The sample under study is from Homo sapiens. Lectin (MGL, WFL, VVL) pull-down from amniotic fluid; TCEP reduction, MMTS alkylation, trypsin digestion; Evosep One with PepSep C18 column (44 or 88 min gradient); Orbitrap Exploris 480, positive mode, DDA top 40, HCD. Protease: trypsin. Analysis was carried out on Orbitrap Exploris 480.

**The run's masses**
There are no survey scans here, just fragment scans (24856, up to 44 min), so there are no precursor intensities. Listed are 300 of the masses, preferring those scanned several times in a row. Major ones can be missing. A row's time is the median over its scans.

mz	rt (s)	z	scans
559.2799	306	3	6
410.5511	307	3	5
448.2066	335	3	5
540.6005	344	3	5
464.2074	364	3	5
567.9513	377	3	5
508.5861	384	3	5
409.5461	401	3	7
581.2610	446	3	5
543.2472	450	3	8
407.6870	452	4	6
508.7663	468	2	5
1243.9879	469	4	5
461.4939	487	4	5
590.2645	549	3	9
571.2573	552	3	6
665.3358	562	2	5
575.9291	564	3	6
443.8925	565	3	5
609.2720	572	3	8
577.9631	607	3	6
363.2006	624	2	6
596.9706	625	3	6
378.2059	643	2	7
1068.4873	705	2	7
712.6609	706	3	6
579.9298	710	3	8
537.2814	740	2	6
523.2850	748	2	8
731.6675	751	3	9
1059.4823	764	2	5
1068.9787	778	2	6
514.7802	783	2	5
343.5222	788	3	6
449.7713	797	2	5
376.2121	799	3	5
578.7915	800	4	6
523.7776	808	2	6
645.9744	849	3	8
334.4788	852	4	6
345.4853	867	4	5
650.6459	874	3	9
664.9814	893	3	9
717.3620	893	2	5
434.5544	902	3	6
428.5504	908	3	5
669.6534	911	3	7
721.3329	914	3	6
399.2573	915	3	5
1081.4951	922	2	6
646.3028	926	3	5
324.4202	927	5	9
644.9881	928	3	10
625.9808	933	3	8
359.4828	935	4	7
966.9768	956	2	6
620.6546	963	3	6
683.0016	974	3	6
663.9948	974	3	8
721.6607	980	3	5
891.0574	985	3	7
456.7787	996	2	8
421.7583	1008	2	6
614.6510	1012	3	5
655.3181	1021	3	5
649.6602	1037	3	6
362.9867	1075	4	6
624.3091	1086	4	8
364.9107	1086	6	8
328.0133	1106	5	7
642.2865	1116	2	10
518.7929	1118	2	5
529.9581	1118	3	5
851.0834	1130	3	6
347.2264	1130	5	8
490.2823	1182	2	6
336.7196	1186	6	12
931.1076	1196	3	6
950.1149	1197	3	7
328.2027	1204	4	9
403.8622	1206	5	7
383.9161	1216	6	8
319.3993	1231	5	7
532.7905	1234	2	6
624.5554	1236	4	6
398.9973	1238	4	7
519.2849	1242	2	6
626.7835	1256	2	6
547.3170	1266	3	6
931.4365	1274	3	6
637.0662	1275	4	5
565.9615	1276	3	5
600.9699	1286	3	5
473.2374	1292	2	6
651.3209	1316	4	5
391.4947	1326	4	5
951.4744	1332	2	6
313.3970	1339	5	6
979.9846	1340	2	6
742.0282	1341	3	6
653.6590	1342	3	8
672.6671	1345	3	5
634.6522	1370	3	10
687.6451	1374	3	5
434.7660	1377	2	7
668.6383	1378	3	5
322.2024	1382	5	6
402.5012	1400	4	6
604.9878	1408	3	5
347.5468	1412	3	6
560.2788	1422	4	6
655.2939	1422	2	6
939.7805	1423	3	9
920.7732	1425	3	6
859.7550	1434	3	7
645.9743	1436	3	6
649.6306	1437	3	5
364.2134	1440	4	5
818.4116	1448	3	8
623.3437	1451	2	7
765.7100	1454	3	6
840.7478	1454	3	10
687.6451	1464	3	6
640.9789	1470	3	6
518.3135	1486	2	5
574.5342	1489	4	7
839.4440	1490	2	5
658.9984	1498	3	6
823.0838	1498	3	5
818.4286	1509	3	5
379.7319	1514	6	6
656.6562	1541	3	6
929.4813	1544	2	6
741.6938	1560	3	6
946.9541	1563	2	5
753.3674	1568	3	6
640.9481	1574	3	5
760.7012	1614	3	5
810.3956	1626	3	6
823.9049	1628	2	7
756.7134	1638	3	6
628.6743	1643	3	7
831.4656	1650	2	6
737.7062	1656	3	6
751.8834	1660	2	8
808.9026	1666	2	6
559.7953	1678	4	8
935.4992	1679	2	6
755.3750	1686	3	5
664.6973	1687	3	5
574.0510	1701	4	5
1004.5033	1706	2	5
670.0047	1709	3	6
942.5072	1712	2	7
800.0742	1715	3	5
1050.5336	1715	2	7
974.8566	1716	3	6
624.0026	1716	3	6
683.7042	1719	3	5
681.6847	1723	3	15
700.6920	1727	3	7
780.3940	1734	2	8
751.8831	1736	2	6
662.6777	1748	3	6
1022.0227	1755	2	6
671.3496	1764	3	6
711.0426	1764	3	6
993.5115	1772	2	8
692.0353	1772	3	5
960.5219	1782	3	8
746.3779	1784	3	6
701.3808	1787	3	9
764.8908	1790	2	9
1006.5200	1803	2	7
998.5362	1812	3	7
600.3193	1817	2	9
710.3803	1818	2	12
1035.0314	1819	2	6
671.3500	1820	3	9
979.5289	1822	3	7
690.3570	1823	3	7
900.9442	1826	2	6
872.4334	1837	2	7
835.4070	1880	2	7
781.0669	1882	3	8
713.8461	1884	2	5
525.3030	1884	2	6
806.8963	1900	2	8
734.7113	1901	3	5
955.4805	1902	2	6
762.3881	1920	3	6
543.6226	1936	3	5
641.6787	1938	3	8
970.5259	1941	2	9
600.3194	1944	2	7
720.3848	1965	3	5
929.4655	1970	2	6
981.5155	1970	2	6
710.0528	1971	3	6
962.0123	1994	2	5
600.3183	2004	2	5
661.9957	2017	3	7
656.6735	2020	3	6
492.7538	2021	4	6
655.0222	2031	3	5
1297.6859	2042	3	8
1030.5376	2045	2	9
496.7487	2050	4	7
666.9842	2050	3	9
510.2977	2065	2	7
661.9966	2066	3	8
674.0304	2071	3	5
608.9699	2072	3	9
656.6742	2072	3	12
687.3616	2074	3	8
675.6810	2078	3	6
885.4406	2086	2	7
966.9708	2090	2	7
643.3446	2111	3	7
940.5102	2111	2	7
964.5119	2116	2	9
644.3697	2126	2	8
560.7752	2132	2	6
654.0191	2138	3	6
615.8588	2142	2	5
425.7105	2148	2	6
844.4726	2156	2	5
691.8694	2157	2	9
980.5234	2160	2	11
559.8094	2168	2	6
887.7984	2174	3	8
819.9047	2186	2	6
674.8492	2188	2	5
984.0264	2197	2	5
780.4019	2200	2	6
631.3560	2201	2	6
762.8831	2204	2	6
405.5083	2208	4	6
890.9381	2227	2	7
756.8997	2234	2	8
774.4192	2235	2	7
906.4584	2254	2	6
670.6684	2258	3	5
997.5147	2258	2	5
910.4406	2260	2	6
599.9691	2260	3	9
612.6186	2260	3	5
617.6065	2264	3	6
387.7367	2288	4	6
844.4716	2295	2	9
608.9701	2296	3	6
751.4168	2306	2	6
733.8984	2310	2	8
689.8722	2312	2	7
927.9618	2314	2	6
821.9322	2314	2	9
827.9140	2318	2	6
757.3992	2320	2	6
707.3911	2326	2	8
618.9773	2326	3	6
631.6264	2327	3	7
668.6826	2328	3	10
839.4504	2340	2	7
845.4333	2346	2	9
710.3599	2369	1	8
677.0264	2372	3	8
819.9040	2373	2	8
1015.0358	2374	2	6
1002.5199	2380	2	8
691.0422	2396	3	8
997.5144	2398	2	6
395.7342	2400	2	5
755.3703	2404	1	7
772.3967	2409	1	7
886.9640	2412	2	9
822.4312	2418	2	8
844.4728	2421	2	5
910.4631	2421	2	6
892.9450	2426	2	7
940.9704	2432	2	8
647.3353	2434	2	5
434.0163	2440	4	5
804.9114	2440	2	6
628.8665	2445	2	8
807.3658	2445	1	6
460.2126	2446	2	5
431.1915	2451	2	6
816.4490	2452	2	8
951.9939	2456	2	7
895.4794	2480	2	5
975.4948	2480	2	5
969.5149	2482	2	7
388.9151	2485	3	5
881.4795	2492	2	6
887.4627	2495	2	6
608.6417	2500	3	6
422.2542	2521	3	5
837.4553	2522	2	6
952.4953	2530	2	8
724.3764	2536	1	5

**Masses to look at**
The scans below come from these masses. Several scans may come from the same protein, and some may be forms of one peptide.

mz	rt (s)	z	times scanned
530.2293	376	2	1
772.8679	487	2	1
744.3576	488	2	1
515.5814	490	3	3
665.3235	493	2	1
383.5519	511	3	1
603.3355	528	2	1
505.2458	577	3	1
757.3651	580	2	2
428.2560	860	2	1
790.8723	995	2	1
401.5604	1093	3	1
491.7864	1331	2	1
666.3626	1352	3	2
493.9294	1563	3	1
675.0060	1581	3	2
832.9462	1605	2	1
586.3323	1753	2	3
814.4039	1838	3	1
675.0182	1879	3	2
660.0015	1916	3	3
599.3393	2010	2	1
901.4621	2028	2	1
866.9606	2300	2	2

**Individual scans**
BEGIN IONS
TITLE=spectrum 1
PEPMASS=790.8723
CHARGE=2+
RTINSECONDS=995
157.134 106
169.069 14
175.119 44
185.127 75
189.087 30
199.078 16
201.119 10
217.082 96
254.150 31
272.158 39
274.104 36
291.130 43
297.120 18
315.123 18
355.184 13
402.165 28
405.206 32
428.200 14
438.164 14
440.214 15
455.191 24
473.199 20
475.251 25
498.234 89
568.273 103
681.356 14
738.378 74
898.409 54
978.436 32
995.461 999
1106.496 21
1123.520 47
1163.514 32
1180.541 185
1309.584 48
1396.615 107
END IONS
Peak labels: y1 at 175.119, y3 at 405.206, y4 at 568.273, y5 at 681.356, y6 at 738.378, y7 at 898.409, y8 at 995.461, y8^2 at 498.234, y9 at 1123.520, y10 at 1180.541, y11 at 1309.584, y12 at 1396.615, b2 at 185.127, b3 at 272.158, y8-NH3 at 978.436, y9-NH3 at 1106.496, y10-NH3 at 1163.514, b3-H2O at 254.150, b5-H2O at 440.214, a2 at 157.134, int. SE-CO at 189.087, int. SE at 217.082, int. SEG at 274.104, int. SEGQ at 402.165
ID: ALSEGQPC(+57.02)GIYTER
Chance of being right: 0.99

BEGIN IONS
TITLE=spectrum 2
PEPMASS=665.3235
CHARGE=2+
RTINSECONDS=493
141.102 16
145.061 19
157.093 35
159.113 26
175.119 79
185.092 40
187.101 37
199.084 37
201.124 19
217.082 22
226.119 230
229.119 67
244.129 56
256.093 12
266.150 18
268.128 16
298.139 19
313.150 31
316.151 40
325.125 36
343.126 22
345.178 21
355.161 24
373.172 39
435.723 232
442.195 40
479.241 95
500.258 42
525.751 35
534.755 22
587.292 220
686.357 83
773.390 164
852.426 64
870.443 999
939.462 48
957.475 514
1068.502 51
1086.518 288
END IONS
Peak labels: y1 at 175.119, y4 at 500.258, y5 at 587.292, y6 at 686.357, y7 at 773.390, y8 at 870.443, y8^2 at 435.723, y9 at 957.475, y9^2 at 479.241, y10 at 1086.518, b2 at 145.061, b3 at 244.129, b4 at 373.172, y8-H2O at 852.426, y9-H2O at 939.462, y10-H2O at 1068.502, y10-H2O^2 at 534.755, b3-H2O at 226.119, b4-H2O at 355.161, b5-H2O at 442.195, a4 at 345.178, int. SP at 185.092, int. VE-CO at 201.124, int. ES at 217.082, int. VE at 229.119, int. SVE-H2O at 298.139, int. SVE at 316.151
ID: GSVESPSVSSTHR
Chance of being right: 0.99

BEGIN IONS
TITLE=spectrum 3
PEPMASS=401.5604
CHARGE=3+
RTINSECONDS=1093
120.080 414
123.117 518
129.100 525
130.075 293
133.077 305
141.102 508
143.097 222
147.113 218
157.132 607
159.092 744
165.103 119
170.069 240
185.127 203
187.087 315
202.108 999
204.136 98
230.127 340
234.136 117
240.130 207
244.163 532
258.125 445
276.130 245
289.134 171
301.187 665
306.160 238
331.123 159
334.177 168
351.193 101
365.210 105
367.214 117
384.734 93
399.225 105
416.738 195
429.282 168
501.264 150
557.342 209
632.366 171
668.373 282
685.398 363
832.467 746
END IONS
Peak labels: y1 at 147.113, y2 at 204.136, y3 at 301.187, y4 at 429.282, y5 at 557.342, y6 at 685.398, y7 at 832.467, y7^2 at 416.738, b2 at 185.127, y6-NH3 at 668.373, y8-NH3^2 at 501.264, a2 at 157.132, int. AW-CO at 230.127, int. AW at 258.125, imm F at 120.080, imm W at 159.092
ID: LAWFQQKPGK
Chance of being right: 0.99

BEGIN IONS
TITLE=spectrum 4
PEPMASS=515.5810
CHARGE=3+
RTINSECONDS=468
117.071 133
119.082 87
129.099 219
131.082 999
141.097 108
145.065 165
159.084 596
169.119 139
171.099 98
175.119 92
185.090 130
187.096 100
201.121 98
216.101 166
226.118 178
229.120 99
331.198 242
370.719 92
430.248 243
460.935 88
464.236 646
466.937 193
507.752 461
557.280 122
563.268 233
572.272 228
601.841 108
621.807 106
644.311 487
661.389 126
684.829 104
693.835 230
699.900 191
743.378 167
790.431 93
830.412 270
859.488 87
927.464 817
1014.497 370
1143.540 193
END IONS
Peak labels: y1 at 175.119, y4 at 557.280, y5 at 644.311, y6 at 743.378, y7 at 830.412, y8 at 927.464, y8^2 at 464.236, y9 at 1014.497, y9^2 at 507.752, y10 at 1143.540, y10^2 at 572.272, y11^2 at 621.807, y13^2 at 693.835, b3 at 216.101, y10-H2O^2 at 563.268, y13-H2O^2 at 684.829, a2 at 131.082, int. SP at 185.090, int. VE at 229.120
ID: SAGSVESPSVSSTH(+57.02)R
Chance of being right: 0.70
Close rivals: none of these (confidence 0.30)

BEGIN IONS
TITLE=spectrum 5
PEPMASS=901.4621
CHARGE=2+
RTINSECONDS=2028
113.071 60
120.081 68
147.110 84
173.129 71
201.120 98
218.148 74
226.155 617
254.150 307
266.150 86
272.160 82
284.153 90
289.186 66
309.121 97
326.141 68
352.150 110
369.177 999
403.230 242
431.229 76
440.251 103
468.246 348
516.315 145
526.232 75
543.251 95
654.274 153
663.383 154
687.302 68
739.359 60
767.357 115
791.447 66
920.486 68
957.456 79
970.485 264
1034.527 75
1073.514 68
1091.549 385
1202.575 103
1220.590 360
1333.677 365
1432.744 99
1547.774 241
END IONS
Peak labels: y3 at 403.230, y4 at 516.315, y9 at 1091.549, y10 at 1220.590, y11 at 1333.677, b4 at 468.246, y10-H2O at 1202.575
ID: KHAMLEM(+15.99)NARSLQQK at M+1
Chance of being right: 0.25
Close rivals: none of these (confidence 0.75)

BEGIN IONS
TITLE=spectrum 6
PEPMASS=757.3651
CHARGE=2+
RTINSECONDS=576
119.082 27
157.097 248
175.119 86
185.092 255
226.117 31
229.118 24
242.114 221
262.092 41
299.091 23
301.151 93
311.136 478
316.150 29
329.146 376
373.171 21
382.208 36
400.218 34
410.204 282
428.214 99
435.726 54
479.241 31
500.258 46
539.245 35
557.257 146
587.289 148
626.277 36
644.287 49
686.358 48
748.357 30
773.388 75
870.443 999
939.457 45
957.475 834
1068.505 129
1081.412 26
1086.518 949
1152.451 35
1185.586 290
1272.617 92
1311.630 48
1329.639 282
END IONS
Compared with scan 2, this peptide measures about 184.08 Da heavier. The peaks in common include that scan's y5, y6, y7, y8, y8^2, y9, y9^2 and y10. Moved by the same mass: scan 2's b2 to 329.146 (b4 here), b3 to 428.214 (b5 here), b4 to 557.257 (b6 here).
Peak labels: y1 at 175.119, y4 at 500.258, y5 at 587.289, y6 at 686.358, y7 at 773.388, y8 at 870.443, y8^2 at 435.726, y9 at 957.475, y9^2 at 479.241, y10 at 1086.518, y11 at 1185.586, y12 at 1272.617, y13 at 1329.639, b2 at 185.092, b3 at 242.114, b4 at 329.146, b5 at 428.214, b6 at 557.257, b7 at 644.287, y9-H2O at 939.457, y10-H2O at 1068.505, y13-H2O at 1311.630, b4-H2O at 311.136, b5-H2O at 410.204, b6-H2O at 539.245, b7-H2O at 626.277, a2 at 157.097, a4 at 301.151, a5 at 400.218, parent-H2O^2 at 748.357, int. VE at 229.118, int. SVE at 316.150, int. GSVE at 373.171
ID: (+26.02)-SAGSVESPSVSSTHR
Chance of being right: 0.90

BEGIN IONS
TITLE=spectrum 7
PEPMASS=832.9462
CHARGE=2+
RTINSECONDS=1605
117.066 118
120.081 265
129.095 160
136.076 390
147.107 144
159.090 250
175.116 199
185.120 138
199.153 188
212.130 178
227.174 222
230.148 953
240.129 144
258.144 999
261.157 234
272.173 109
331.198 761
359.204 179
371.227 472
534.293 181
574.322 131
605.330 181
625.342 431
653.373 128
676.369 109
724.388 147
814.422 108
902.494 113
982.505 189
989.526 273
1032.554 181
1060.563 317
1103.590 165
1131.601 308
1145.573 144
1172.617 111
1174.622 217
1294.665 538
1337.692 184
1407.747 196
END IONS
Peak labels: y3 at 331.198, y6 at 574.322, y9 at 902.494, y10 at 989.526, y11 at 1060.563, y12 at 1131.601, y13 at 1294.665, y14 at 1407.747, b2 at 258.144, b3 at 371.227, b4 at 534.293, b5 at 605.330, b6 at 676.369, a1 at 117.066, a2 at 230.148, int. LI at 227.174, imm Y at 136.076
ID: (+57.02)-SLIYAASSLQSGVPSK
Chance of being right: 0.70
Close rivals: none of these (confidence 0.30)

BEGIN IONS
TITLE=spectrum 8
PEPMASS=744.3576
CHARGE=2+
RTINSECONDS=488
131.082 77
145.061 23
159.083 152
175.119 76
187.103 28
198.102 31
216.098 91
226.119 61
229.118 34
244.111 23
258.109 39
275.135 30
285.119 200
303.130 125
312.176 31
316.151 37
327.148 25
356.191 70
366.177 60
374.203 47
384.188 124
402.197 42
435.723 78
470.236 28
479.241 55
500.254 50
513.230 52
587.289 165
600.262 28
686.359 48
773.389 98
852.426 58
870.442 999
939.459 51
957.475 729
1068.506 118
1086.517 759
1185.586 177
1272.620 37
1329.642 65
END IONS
Against scan 6, this peptide measures about 26.01 Da lighter. The peaks in common include scan 6's y8, y8^2, y9, y9^2, y10, y11, y12 and y13. Shifted by that mass: that scan's b3 to 216.098, b4 to 303.130, b5 to 402.197.
Peak labels: y1 at 175.119, y2 at 312.176, y4 at 500.254, y5 at 587.289, y6 at 686.359, y7 at 773.389, y8 at 870.442, y8^2 at 435.723, y9 at 957.475, y9^2 at 479.241, y10 at 1086.517, y11 at 1185.586, y12 at 1272.620, y13 at 1329.642, b3 at 216.098, b4 at 303.130, b5 at 402.197, y8-H2O at 852.426, y9-H2O at 939.459, y9-H2O^2 at 470.236, y10-H2O at 1068.506, b4-H2O at 285.119, b5-H2O at 384.188, b6-H2O at 513.230, b7-H2O at 600.262, a2 at 131.082, a4 at 275.135, a5 at 374.203, int. GS at 145.061, int. VE at 229.118, int. SVE at 316.151
ID: SAGSVESPSVSSTHR
Chance of being right: 0.99

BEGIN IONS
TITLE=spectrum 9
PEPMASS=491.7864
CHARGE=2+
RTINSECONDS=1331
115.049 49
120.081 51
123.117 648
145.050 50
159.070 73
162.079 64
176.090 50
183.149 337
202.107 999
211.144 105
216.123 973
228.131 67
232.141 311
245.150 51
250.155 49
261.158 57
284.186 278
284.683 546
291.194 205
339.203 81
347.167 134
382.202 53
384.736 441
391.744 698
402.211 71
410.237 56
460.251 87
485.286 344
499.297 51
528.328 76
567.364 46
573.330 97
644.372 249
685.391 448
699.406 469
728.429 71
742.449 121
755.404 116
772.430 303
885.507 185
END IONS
Peak labels: y2 at 232.141, y3 at 347.167, y4 at 460.251, y5 at 573.330, y6 at 644.372, y7 at 772.430, y8 at 885.507, b2 at 211.144, b3 at 339.203, b4 at 410.237, y7-NH3 at 755.404, a2 at 183.149
ID: PLQALLDGR
Chance of being right: 0.99

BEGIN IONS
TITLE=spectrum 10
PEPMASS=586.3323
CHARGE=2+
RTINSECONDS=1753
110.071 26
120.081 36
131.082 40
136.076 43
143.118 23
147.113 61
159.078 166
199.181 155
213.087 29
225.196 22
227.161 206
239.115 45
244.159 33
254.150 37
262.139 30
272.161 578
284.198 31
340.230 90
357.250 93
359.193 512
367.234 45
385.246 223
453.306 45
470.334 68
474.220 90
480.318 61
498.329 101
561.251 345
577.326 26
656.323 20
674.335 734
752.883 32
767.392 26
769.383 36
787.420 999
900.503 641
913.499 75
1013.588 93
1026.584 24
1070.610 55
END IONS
Peak labels: y1 at 147.113, y2 at 262.139, y3 at 359.193, y4 at 474.220, y5 at 561.251, y6 at 674.335, y7 at 787.420, y8 at 900.503, y9 at 1013.588, y10 at 1070.610, b2 at 159.078, b3 at 272.161, b4 at 385.246, b5 at 498.329, y6-H2O at 656.323, b3-H2O at 254.150, b4-H2O at 367.234, b5-H2O at 480.318, a2 at 131.082, a4 at 357.250, a5 at 470.334, parent-H2O^2 at 577.326, int. DP at 213.087, int. GLL at 284.198
ID: TGLLLLSDPDK
Chance of being right: 0.99

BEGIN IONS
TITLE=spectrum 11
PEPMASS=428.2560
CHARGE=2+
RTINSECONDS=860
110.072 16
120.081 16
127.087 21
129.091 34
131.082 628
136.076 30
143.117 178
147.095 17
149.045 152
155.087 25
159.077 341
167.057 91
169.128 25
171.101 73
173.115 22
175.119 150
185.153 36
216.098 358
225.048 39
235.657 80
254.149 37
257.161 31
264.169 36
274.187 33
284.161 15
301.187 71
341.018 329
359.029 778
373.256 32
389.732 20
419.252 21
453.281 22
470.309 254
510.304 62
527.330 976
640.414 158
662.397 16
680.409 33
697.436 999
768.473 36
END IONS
Peak labels: y1 at 175.119, y2 at 274.187, y3 at 373.256, y4 at 470.309, y4^2 at 235.657, y5 at 527.330, y5^2 at 264.169, y6 at 640.414, y7 at 697.436, y8 at 768.473, b2 at 159.077, b3 at 216.098, y2-NH3 at 257.161, y4-NH3 at 453.281, y5-NH3 at 510.304, y7-NH3 at 680.409, a2 at 131.082, parent-H2O^2 at 419.252, int. GPV at 254.149
ID: SAGLGPVVR
Chance of being right: 0.99

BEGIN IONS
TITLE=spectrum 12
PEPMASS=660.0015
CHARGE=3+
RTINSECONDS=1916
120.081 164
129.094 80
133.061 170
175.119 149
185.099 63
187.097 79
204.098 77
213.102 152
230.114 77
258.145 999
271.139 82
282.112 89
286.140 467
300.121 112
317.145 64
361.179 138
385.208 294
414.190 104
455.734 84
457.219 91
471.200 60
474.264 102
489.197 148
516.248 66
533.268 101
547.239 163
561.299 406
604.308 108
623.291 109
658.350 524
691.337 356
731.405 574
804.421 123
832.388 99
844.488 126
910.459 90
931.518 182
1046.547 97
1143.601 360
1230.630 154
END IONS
Peak labels: y1 at 175.119, y5 at 533.268, y6 at 604.308, y7 at 691.337, y8 at 804.421
ID: C(+57.02)AIQLTQSPSSLSASVGDR at M+1
Chance of being right: 0.85
Close rivals: none of these (confidence 0.15)

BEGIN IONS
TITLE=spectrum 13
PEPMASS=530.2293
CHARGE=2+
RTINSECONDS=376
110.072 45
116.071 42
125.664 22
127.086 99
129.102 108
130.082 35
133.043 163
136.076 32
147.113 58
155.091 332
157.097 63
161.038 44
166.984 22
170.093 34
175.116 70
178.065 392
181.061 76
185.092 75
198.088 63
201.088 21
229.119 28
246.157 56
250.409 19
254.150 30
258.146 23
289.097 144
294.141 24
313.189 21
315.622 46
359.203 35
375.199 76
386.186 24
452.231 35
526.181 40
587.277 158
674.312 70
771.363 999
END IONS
Peak labels: y2 at 246.157, y3 at 375.199, y5 at 587.277, y5^2 at 294.141, y6 at 674.312, y7 at 771.363, y7^2 at 386.186, b2 at 289.097, a1 at 133.043, int. PS-CO at 157.097, int. PS at 185.092, int. EA at 201.088
ID: C(+57.02)QPSPDEAR
Chance of being right: 0.99

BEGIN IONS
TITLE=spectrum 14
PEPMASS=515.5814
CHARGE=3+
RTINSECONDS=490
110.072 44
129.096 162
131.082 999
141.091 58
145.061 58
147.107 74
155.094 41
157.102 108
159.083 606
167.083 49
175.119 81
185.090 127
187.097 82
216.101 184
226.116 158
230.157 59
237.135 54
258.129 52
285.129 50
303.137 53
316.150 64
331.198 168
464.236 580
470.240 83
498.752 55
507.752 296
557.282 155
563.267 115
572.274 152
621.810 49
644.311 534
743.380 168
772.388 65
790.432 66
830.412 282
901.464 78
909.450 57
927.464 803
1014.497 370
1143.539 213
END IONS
Relative to scan 8, this peptide measures about 57.02 Da heavier. Recurring here: that scan's y1. Shifted by that mass: that scan's y4 to 557.282, y5 to 644.311, y6 to 743.380, y7 to 830.412, y8 to 927.464.
Peak labels: y1 at 175.119, y4 at 557.282, y5 at 644.311, y6 at 743.380, y7 at 830.412, y8 at 927.464, y8^2 at 464.236, y9 at 1014.497, y9^2 at 507.752, y10 at 1143.539, y10^2 at 572.274, y11^2 at 621.810, y8-H2O at 909.450, y9-H2O^2 at 498.752, y10-H2O^2 at 563.267, a2 at 131.082, int. GS at 145.061, int. SP-H2O at 167.083, int. SP at 185.090, int. SVE at 316.150, imm H at 110.072
ID: SAGSVESPSVSSTH(+57.02)R
Chance of being right: 0.70
Close rivals: none of these (confidence 0.30)

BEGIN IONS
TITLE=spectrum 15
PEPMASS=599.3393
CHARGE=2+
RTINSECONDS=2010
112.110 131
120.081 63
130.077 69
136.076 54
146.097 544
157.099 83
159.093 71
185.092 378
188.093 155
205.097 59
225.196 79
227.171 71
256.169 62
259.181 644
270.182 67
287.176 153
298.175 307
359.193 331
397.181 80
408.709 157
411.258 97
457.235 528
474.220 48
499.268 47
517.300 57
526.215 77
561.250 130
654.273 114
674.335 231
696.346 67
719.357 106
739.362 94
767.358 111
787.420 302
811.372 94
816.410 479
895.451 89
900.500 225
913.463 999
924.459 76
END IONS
Relative to scan 10, the neutral mass is about 26.01 Da heavier. The peaks in common include scan 10's y3, y4, y5, y6, y7 and y8. Moved by the same mass: that scan's b2 to 185.092, b3 to 298.175, b4 to 411.258.
Peak labels: y3 at 359.193, y4 at 474.220, y5 at 561.250, y6 at 674.335, y7 at 787.420, y8 at 900.500, b2 at 185.092, b3 at 298.175, b4 at 411.258, a2 at 157.099, a3 at 270.182
ID: (+26.02)-TGLLLLSDPDK
Chance of being right: 0.75
Close rivals: none of these (confidence 0.25)

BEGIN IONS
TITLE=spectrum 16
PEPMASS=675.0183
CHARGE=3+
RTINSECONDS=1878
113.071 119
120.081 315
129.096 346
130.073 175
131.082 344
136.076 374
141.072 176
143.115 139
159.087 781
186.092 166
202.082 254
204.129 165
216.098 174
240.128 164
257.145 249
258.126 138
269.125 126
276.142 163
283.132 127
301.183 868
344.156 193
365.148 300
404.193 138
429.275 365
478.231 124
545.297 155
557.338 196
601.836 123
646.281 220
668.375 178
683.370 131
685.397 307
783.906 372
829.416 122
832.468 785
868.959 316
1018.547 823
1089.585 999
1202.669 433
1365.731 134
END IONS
Compared with scan 3, the neutral mass is about 820.37 Da heavier. Recurring here: that scan's y5, y6 and y7.
Peak labels: y5 at 557.338, y6 at 685.397, y7 at 832.468, y8 at 1018.547, y9 at 1089.585, y9^2 at 545.297, y10 at 1202.669, y10^2 at 601.836, y11 at 1365.731, y11^2 at 683.370, y13^2 at 783.906, y15^2 at 868.959, b4 at 344.156, y6-NH3 at 668.375, b3-H2O at 269.125, a2 at 131.082, int. SN at 202.082, int. SQ at 216.098, int. SNY at 365.148, int. FQQ at 404.193, int. ISNY at 478.231, imm F at 120.081, imm Y at 136.076
ID: ASQGISNYLAWFQQKPGK
Chance of being right: 0.99

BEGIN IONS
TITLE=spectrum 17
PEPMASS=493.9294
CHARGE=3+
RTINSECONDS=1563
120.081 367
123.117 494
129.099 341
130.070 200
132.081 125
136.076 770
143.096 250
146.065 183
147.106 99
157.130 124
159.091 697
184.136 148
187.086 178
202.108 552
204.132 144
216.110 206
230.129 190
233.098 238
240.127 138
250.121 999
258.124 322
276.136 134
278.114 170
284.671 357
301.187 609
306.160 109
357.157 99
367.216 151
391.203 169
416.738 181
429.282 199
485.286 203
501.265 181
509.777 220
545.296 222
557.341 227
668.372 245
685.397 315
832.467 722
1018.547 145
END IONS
Against scan 3, this peptide measures about 277.11 Da heavier. The peaks in common include that scan's y2, y3, y4, y5, y6, y7 and y7^2.
Peak labels: y2 at 204.132, y3 at 301.187, y4 at 429.282, y5 at 557.341, y6 at 685.397, y7 at 832.467, y7^2 at 416.738, y8 at 1018.547, y8^2 at 509.777, y9^2 at 545.296, b2 at 278.114, y6-NH3 at 668.372, y8-NH3^2 at 501.265, a2 at 250.121, int. AW-CO at 230.129, int. AW at 258.124, int. FQ at 276.136, imm F at 120.081, imm Y at 136.076, imm W at 159.091
ID: NYLAWFQQKPGK
Chance of being right: 0.99

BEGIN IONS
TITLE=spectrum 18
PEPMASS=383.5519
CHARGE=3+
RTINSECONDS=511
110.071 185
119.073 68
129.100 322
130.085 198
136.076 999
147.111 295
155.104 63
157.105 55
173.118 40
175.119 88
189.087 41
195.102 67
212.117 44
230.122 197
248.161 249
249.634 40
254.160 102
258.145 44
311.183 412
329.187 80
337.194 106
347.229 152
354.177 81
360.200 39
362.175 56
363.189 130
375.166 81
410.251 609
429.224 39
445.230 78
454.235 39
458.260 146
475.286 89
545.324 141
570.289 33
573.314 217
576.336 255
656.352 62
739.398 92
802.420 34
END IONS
Peak labels: y1 at 147.111, y2 at 248.161, y3 at 347.229, y4 at 475.286, y5 at 576.336, y6 at 739.398, b2 at 254.160, b3 at 311.183, b4 at 410.251, b5 at 573.314, b7 at 802.420, y1-NH3 at 130.085, y4-NH3 at 458.260, b2-NH3^2 at 119.073, b6-H2O at 656.352, imm Y at 136.076
ID: RPGVYTQVTK
Chance of being right: 0.99

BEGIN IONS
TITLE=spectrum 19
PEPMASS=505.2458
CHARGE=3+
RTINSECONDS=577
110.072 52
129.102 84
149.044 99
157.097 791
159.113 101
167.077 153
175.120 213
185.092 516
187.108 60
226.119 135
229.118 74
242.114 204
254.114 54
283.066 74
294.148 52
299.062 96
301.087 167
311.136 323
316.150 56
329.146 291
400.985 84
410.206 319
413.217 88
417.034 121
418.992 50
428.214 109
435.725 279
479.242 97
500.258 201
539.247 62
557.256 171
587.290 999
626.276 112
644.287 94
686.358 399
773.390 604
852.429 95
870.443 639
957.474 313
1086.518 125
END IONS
The same neutral mass as scan 6, in a different charge state and at about the same time. Shared peaks include that scan's y5, y6, y7, y8, y8^2, y9, y9^2 and y10.
Peak labels: y1 at 175.120, y4 at 500.258, y5 at 587.290, y5^2 at 294.148, y6 at 686.358, y7 at 773.390, y8 at 870.443, y8^2 at 435.725, y9 at 957.474, y9^2 at 479.242, y10 at 1086.518, b2 at 185.092, b3 at 242.114, b4 at 329.146, b5 at 428.214, b6 at 557.256, b7 at 644.287, y8-H2O at 852.429, b4-H2O at 311.136, b5-H2O at 410.206, b6-H2O at 539.247, b7-H2O at 626.276, a2 at 157.097, int. SV-CO at 159.113, int. SV at 187.108, int. VE at 229.118, int. SVE at 316.150, imm H at 110.072
ID: (+26.02)-SAGSVESPSVSSTHR
Chance of being right: 0.90

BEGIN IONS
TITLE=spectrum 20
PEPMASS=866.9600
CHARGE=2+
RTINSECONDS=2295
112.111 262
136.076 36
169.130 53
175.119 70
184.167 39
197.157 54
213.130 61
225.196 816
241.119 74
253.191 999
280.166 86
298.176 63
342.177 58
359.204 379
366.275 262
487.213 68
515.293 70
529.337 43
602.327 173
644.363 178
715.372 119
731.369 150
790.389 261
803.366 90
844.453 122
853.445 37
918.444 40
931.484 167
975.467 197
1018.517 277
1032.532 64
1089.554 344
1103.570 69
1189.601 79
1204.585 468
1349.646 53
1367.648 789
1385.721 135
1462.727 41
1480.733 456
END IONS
Peak labels: y1 at 175.119, y3 at 359.204, y5 at 515.293, y6 at 602.327, y7 at 731.369, y8 at 844.453, y9 at 931.484, y10 at 1018.517, y11 at 1089.554, y12 at 1204.585, y13 at 1367.648, y14 at 1480.733, b2 at 253.191, b3 at 366.275, b4 at 529.337, b5 at 644.363, y3-NH3 at 342.177, y13-H2O at 1349.646, y14-H2O at 1462.727, a1 at 112.111, a2 at 225.196, imm Y at 136.076
ID: (+26.02)-LLIYDASSLESGVPSR
Chance of being right: 0.85
Close rivals: none of these (confidence 0.15)

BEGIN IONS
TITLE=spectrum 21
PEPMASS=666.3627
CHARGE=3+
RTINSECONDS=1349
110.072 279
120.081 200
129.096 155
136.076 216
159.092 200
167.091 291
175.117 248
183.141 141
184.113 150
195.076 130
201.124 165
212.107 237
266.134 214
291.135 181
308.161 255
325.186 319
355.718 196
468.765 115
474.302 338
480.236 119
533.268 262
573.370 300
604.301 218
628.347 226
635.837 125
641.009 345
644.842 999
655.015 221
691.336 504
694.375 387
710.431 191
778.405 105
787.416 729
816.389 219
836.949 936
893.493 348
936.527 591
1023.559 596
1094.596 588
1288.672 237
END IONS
Peak labels: y1 at 175.117, y4 at 474.302, y5 at 573.370, y6 at 710.431, y6^2 at 355.718, y8 at 936.527, y8^2 at 468.765, y9 at 1023.559, y10 at 1094.596, y11 at 1288.672, y11^2 at 644.842, y12^2 at 694.375, y13^2 at 787.416, y14^2 at 836.949, y15^2 at 893.493, y16^3 at 628.347, b3 at 325.186, y11-H2O^2 at 635.837, y13-H2O^2 at 778.405, b2-NH3 at 195.076, b3-NH3 at 308.161, int. VT at 201.124, int. WVH(+57.02) at 480.236, imm H at 110.072, imm W at 159.092
ID: NPLVWVH(+57.02)ASPEHVVVTR
Chance of being right: 0.90

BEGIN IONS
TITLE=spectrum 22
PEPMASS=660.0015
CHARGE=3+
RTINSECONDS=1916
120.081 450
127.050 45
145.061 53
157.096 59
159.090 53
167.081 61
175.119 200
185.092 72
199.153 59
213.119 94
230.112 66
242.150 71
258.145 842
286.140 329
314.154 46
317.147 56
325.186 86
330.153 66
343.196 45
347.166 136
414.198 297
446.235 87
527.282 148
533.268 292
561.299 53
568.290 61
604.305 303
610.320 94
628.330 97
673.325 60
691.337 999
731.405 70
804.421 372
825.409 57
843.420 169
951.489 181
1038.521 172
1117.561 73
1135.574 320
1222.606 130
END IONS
Peak labels: y1 at 175.119, y3 at 347.166, y4 at 446.235, y5 at 533.268, y6 at 604.305, y7 at 691.337, y8 at 804.421, y7-H2O at 673.325, b5-H2O at 568.290, int. ASV at 258.145, int. TQS at 317.147, int. QLT-H2O at 325.186, int. QLT at 343.196, int. TQSP at 414.198
ID: C(+57.02)AIQLTQSPSSLSASVGDR at M+1
Chance of being right: 0.90

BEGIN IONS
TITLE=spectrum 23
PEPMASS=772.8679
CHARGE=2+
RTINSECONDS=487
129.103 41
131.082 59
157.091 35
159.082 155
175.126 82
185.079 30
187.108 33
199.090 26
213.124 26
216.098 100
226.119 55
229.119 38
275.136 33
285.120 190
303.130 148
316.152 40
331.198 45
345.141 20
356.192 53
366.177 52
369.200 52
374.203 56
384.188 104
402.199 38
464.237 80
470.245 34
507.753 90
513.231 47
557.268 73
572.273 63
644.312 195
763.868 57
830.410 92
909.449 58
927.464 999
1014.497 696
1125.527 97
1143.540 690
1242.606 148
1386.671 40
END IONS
Relative to scan 8, this peptide measures about 57.02 Da heavier. Recurring here: that scan's b3, b4 and b5. Shifted by that mass, divided by the ion's charge: scan 8's y2 to 369.200, y5 to 644.312, y7 to 830.410, y8 to 927.464, y8^2 to 464.237.
Peak labels: y2 at 369.200, y3 at 470.245, y5 at 644.312, y7 at 830.410, y8 at 927.464, y8^2 at 464.237, y9 at 1014.497, y9^2 at 507.753, y10 at 1143.540, y10^2 at 572.273, y11 at 1242.606, y13 at 1386.671, b3 at 216.098, b4 at 303.130, b5 at 402.199, y8-H2O at 909.449, y10-H2O at 1125.527, b4-H2O at 285.120, b5-H2O at 384.188, b6-H2O at 513.231, a2 at 131.082, a4 at 275.136, a5 at 374.203, parent-H2O^2 at 763.868, int. SV at 187.108, int. VE at 229.119, int. SVE at 316.152
ID: SAGSVESPSVSSTH(+57.02)R
Chance of being right: 0.75
Close rivals: none of these (confidence 0.25)

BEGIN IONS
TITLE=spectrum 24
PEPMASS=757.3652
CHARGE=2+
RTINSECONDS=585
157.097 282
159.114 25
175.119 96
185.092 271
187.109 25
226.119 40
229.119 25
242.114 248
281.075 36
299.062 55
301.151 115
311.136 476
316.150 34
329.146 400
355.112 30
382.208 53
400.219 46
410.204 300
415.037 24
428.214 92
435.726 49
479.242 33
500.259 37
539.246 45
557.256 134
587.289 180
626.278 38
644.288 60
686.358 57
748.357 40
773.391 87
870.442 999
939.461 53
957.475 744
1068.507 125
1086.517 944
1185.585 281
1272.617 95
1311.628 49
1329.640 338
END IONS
Same precursor as scan 6 and at about the same time. The peaks in common include that scan's y8, y8^2, y9, y9^2, y10, y11, y12 and y13.
Peak labels: y1 at 175.119, y4 at 500.259, y5 at 587.289, y6 at 686.358, y7 at 773.391, y8 at 870.442, y8^2 at 435.726, y9 at 957.475, y9^2 at 479.242, y10 at 1086.517, y11 at 1185.585, y12 at 1272.617, y13 at 1329.640, b2 at 185.092, b3 at 242.114, b4 at 329.146, b5 at 428.214, b6 at 557.256, b7 at 644.288, y9-H2O at 939.461, y10-H2O at 1068.507, y13-H2O at 1311.628, b4-H2O at 311.136, b5-H2O at 410.204, b6-H2O at 539.246, b7-H2O at 626.278, a2 at 157.097, a4 at 301.151, a5 at 400.219, parent-H2O^2 at 748.357, int. SV-CO at 159.114, int. SV at 187.109, int. VE at 229.119, int. SVE at 316.150
ID: (+26.02)-SAGSVESPSVSSTHR
Chance of being right: 0.85
Close rivals: none of these (confidence 0.15)

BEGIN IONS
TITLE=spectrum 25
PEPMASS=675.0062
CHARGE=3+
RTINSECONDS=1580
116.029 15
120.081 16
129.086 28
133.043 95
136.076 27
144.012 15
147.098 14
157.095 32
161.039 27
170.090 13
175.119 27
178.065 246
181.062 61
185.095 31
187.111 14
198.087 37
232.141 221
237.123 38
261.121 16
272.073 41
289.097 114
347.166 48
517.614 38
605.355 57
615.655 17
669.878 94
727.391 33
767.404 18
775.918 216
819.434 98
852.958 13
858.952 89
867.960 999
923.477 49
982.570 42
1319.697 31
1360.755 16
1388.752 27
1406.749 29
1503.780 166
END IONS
Relative to scan 13, this peptide measures about 963.55 Da heavier. The peaks in common include scan 13's b2. Moved by the same mass, divided by the ion's charge: that scan's y5^2 to 775.918 (y14^2 here), y7^2 to 867.960 (y16^2 here).
Peak labels: y1 at 175.119, y2 at 232.141, y3 at 347.166, y9 at 982.570, y11^2 at 605.355, y12^2 at 669.878, y13^2 at 727.391, y14^2 at 775.918, y15^2 at 819.434, y16^2 at 867.960, b2 at 289.097, y14-NH3^2 at 767.404, y16-H2O^2 at 858.952, y17-NH3^2 at 923.477, b2-NH3 at 272.073, a1 at 133.043
ID: C(+57.02)QPSPDEARPLQALLDGR
Chance of being right: 0.99

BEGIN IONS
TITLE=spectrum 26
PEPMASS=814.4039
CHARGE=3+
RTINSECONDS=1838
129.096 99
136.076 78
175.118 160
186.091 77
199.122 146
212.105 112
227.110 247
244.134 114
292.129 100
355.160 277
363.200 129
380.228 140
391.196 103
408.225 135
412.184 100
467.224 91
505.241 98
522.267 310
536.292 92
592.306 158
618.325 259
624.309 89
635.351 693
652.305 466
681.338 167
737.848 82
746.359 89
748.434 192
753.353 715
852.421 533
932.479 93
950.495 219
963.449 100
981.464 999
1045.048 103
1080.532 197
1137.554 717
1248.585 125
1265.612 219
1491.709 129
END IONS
Peak labels: y1 at 175.118, y3 at 467.224, y5 at 652.305, y6 at 753.353, y7 at 852.421, y8 at 981.464, y9 at 1080.532, y10 at 1137.554, y11 at 1265.612, y13 at 1491.709, y13^2 at 746.359, b2 at 212.105, b4 at 408.225, b5 at 522.267, b6 at 635.351, b7 at 748.434, b9 at 950.495, y8-H2O at 963.449, y11-NH3 at 1248.585, y11-H2O^2 at 624.309, y13-NH3^2 at 737.848, b3-NH3 at 292.129, b4-NH3 at 391.196, b5-NH3 at 505.241, b6-NH3 at 618.325, b9-H2O at 932.479, a4 at 380.228, int. PEQ at 355.160, int. PEQG at 412.184, imm Y at 136.076
ID: (+26.02)-QGPVNLLSDPEQGVEVTGQYER
Chance of being right: 0.85
Close rivals: none of these (confidence 0.15)

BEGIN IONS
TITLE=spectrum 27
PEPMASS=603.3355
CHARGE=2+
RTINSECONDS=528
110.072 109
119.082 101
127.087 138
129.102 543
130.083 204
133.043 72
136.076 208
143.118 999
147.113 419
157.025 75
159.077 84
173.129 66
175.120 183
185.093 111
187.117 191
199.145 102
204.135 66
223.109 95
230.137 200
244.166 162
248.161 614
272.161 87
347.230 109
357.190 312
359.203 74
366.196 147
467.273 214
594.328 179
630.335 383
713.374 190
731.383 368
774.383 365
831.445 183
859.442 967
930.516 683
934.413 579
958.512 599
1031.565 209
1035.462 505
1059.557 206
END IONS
Peak labels: y1 at 147.113, y2 at 248.161, y3 at 347.230, b4 at 467.273, b5 at 630.335, b6 at 731.383, b6^2 at 366.196, b7 at 859.442, b8 at 958.512, b9 at 1059.557, y1-H2O at 129.102, b6-H2O at 713.374, b6-H2O^2 at 357.190, a7 at 831.445, a8 at 930.516, a9 at 1031.565, parent-H2O^2 at 594.328, imm Y at 136.076
ID: (+57.02)-RPGVYTQVTK
Chance of being right: 0.35
Close rivals: none of these (confidence 0.65)

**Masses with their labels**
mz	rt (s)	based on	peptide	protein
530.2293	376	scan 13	C(+57.02)QPSPDEAR	IGFBP3
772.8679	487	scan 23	SAGSVESPSVSSTH(+57.02)R (uncertain)	IGFBP3, if the peptide is right
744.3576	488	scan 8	SAGSVESPSVSSTHR	IGFBP3
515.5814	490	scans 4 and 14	SAGSVESPSVSSTH(+57.02)R (uncertain)	IGFBP3, if the peptide is right
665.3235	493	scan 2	GSVESPSVSSTHR	IGFBP3
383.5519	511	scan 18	RPGVYTQVTK	HABP2
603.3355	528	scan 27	(+57.02)-RPGVYTQVTK (only a guess)	HABP2, if the peptide is right
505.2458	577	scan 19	(+26.02)-SAGSVESPSVSSTHR	IGFBP3
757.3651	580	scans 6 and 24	(+26.02)-SAGSVESPSVSSTHR	IGFBP3
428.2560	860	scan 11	SAGLGPVVR	IGFBP3
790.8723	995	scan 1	ALSEGQPC(+57.02)GIYTER	IGFBP3
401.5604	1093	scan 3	LAWFQQKPGK	IGKV1-16 (or a close relative)
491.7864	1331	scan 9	PLQALLDGR	IGFBP3
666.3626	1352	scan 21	NPLVWVH(+57.02)ASPEHVVVTR	ITIH4
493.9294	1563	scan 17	NYLAWFQQKPGK	IGKV1-16 (or a close relative)
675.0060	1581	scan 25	C(+57.02)QPSPDEARPLQALLDGR	IGFBP3
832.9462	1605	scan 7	(+57.02)-SLIYAASSLQSGVPSK (uncertain)	IGKV1-16, if the peptide is right
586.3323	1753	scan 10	TGLLLLSDPDK	ITIH4
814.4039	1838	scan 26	(+26.02)-QGPVNLLSDPEQGVEVTGQYER	ITIH4
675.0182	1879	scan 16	ASQGISNYLAWFQQKPGK	IGKV1-16
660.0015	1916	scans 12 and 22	C(+57.02)AIQLTQSPSSLSASVGDR at M+1	IGKV1D-13
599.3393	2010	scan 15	(+26.02)-TGLLLLSDPDK (uncertain)	ITIH4, if the peptide is right
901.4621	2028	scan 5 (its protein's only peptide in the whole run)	KHAMLEM(+15.99)NARSLQQK at M+1 (only a guess)	CIT, if the peptide is right (rests on one peptide)
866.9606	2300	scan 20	(+26.02)-LLIYDASSLESGVPSR	IGKV1D-13

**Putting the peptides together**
- Scans 1, 2, 6, 8, 9, 11, 13, 19, 24 and 25: 7 peptides of Insulin-like growth factor-binding protein 3 (IGFBP3, P17936). These scans cover residues 31-39, 74-87, 94-111 and 145-159 of its 291 residues. Scans 4, 14 and 23 may belong here too.
- Scans 3, 16 and 17: 3 peptides of Immunoglobulin kappa variable 1-16 (IGKV1-16, P04430). These scans cover residues 47-64 of its 117 residues. 2 of the peptides could also come from a close relative. Scan 7 may belong here too.
- Scans 10, 21 and 26: 3 peptides of Inter-alpha-trypsin inhibitor heavy chain H4 (ITIH4, Q14624). These scans cover residues 754-775, 789-805 and 832-842 of its 930 residues. Scan 15 may belong here too.
- Scans 12, 20 and 22: 2 peptides of Immunoglobulin kappa variable 1D-13 (IGKV1D-13, A0A0B4J2D9). These scans cover residues 22-40 and 68-83 of its 117 residues.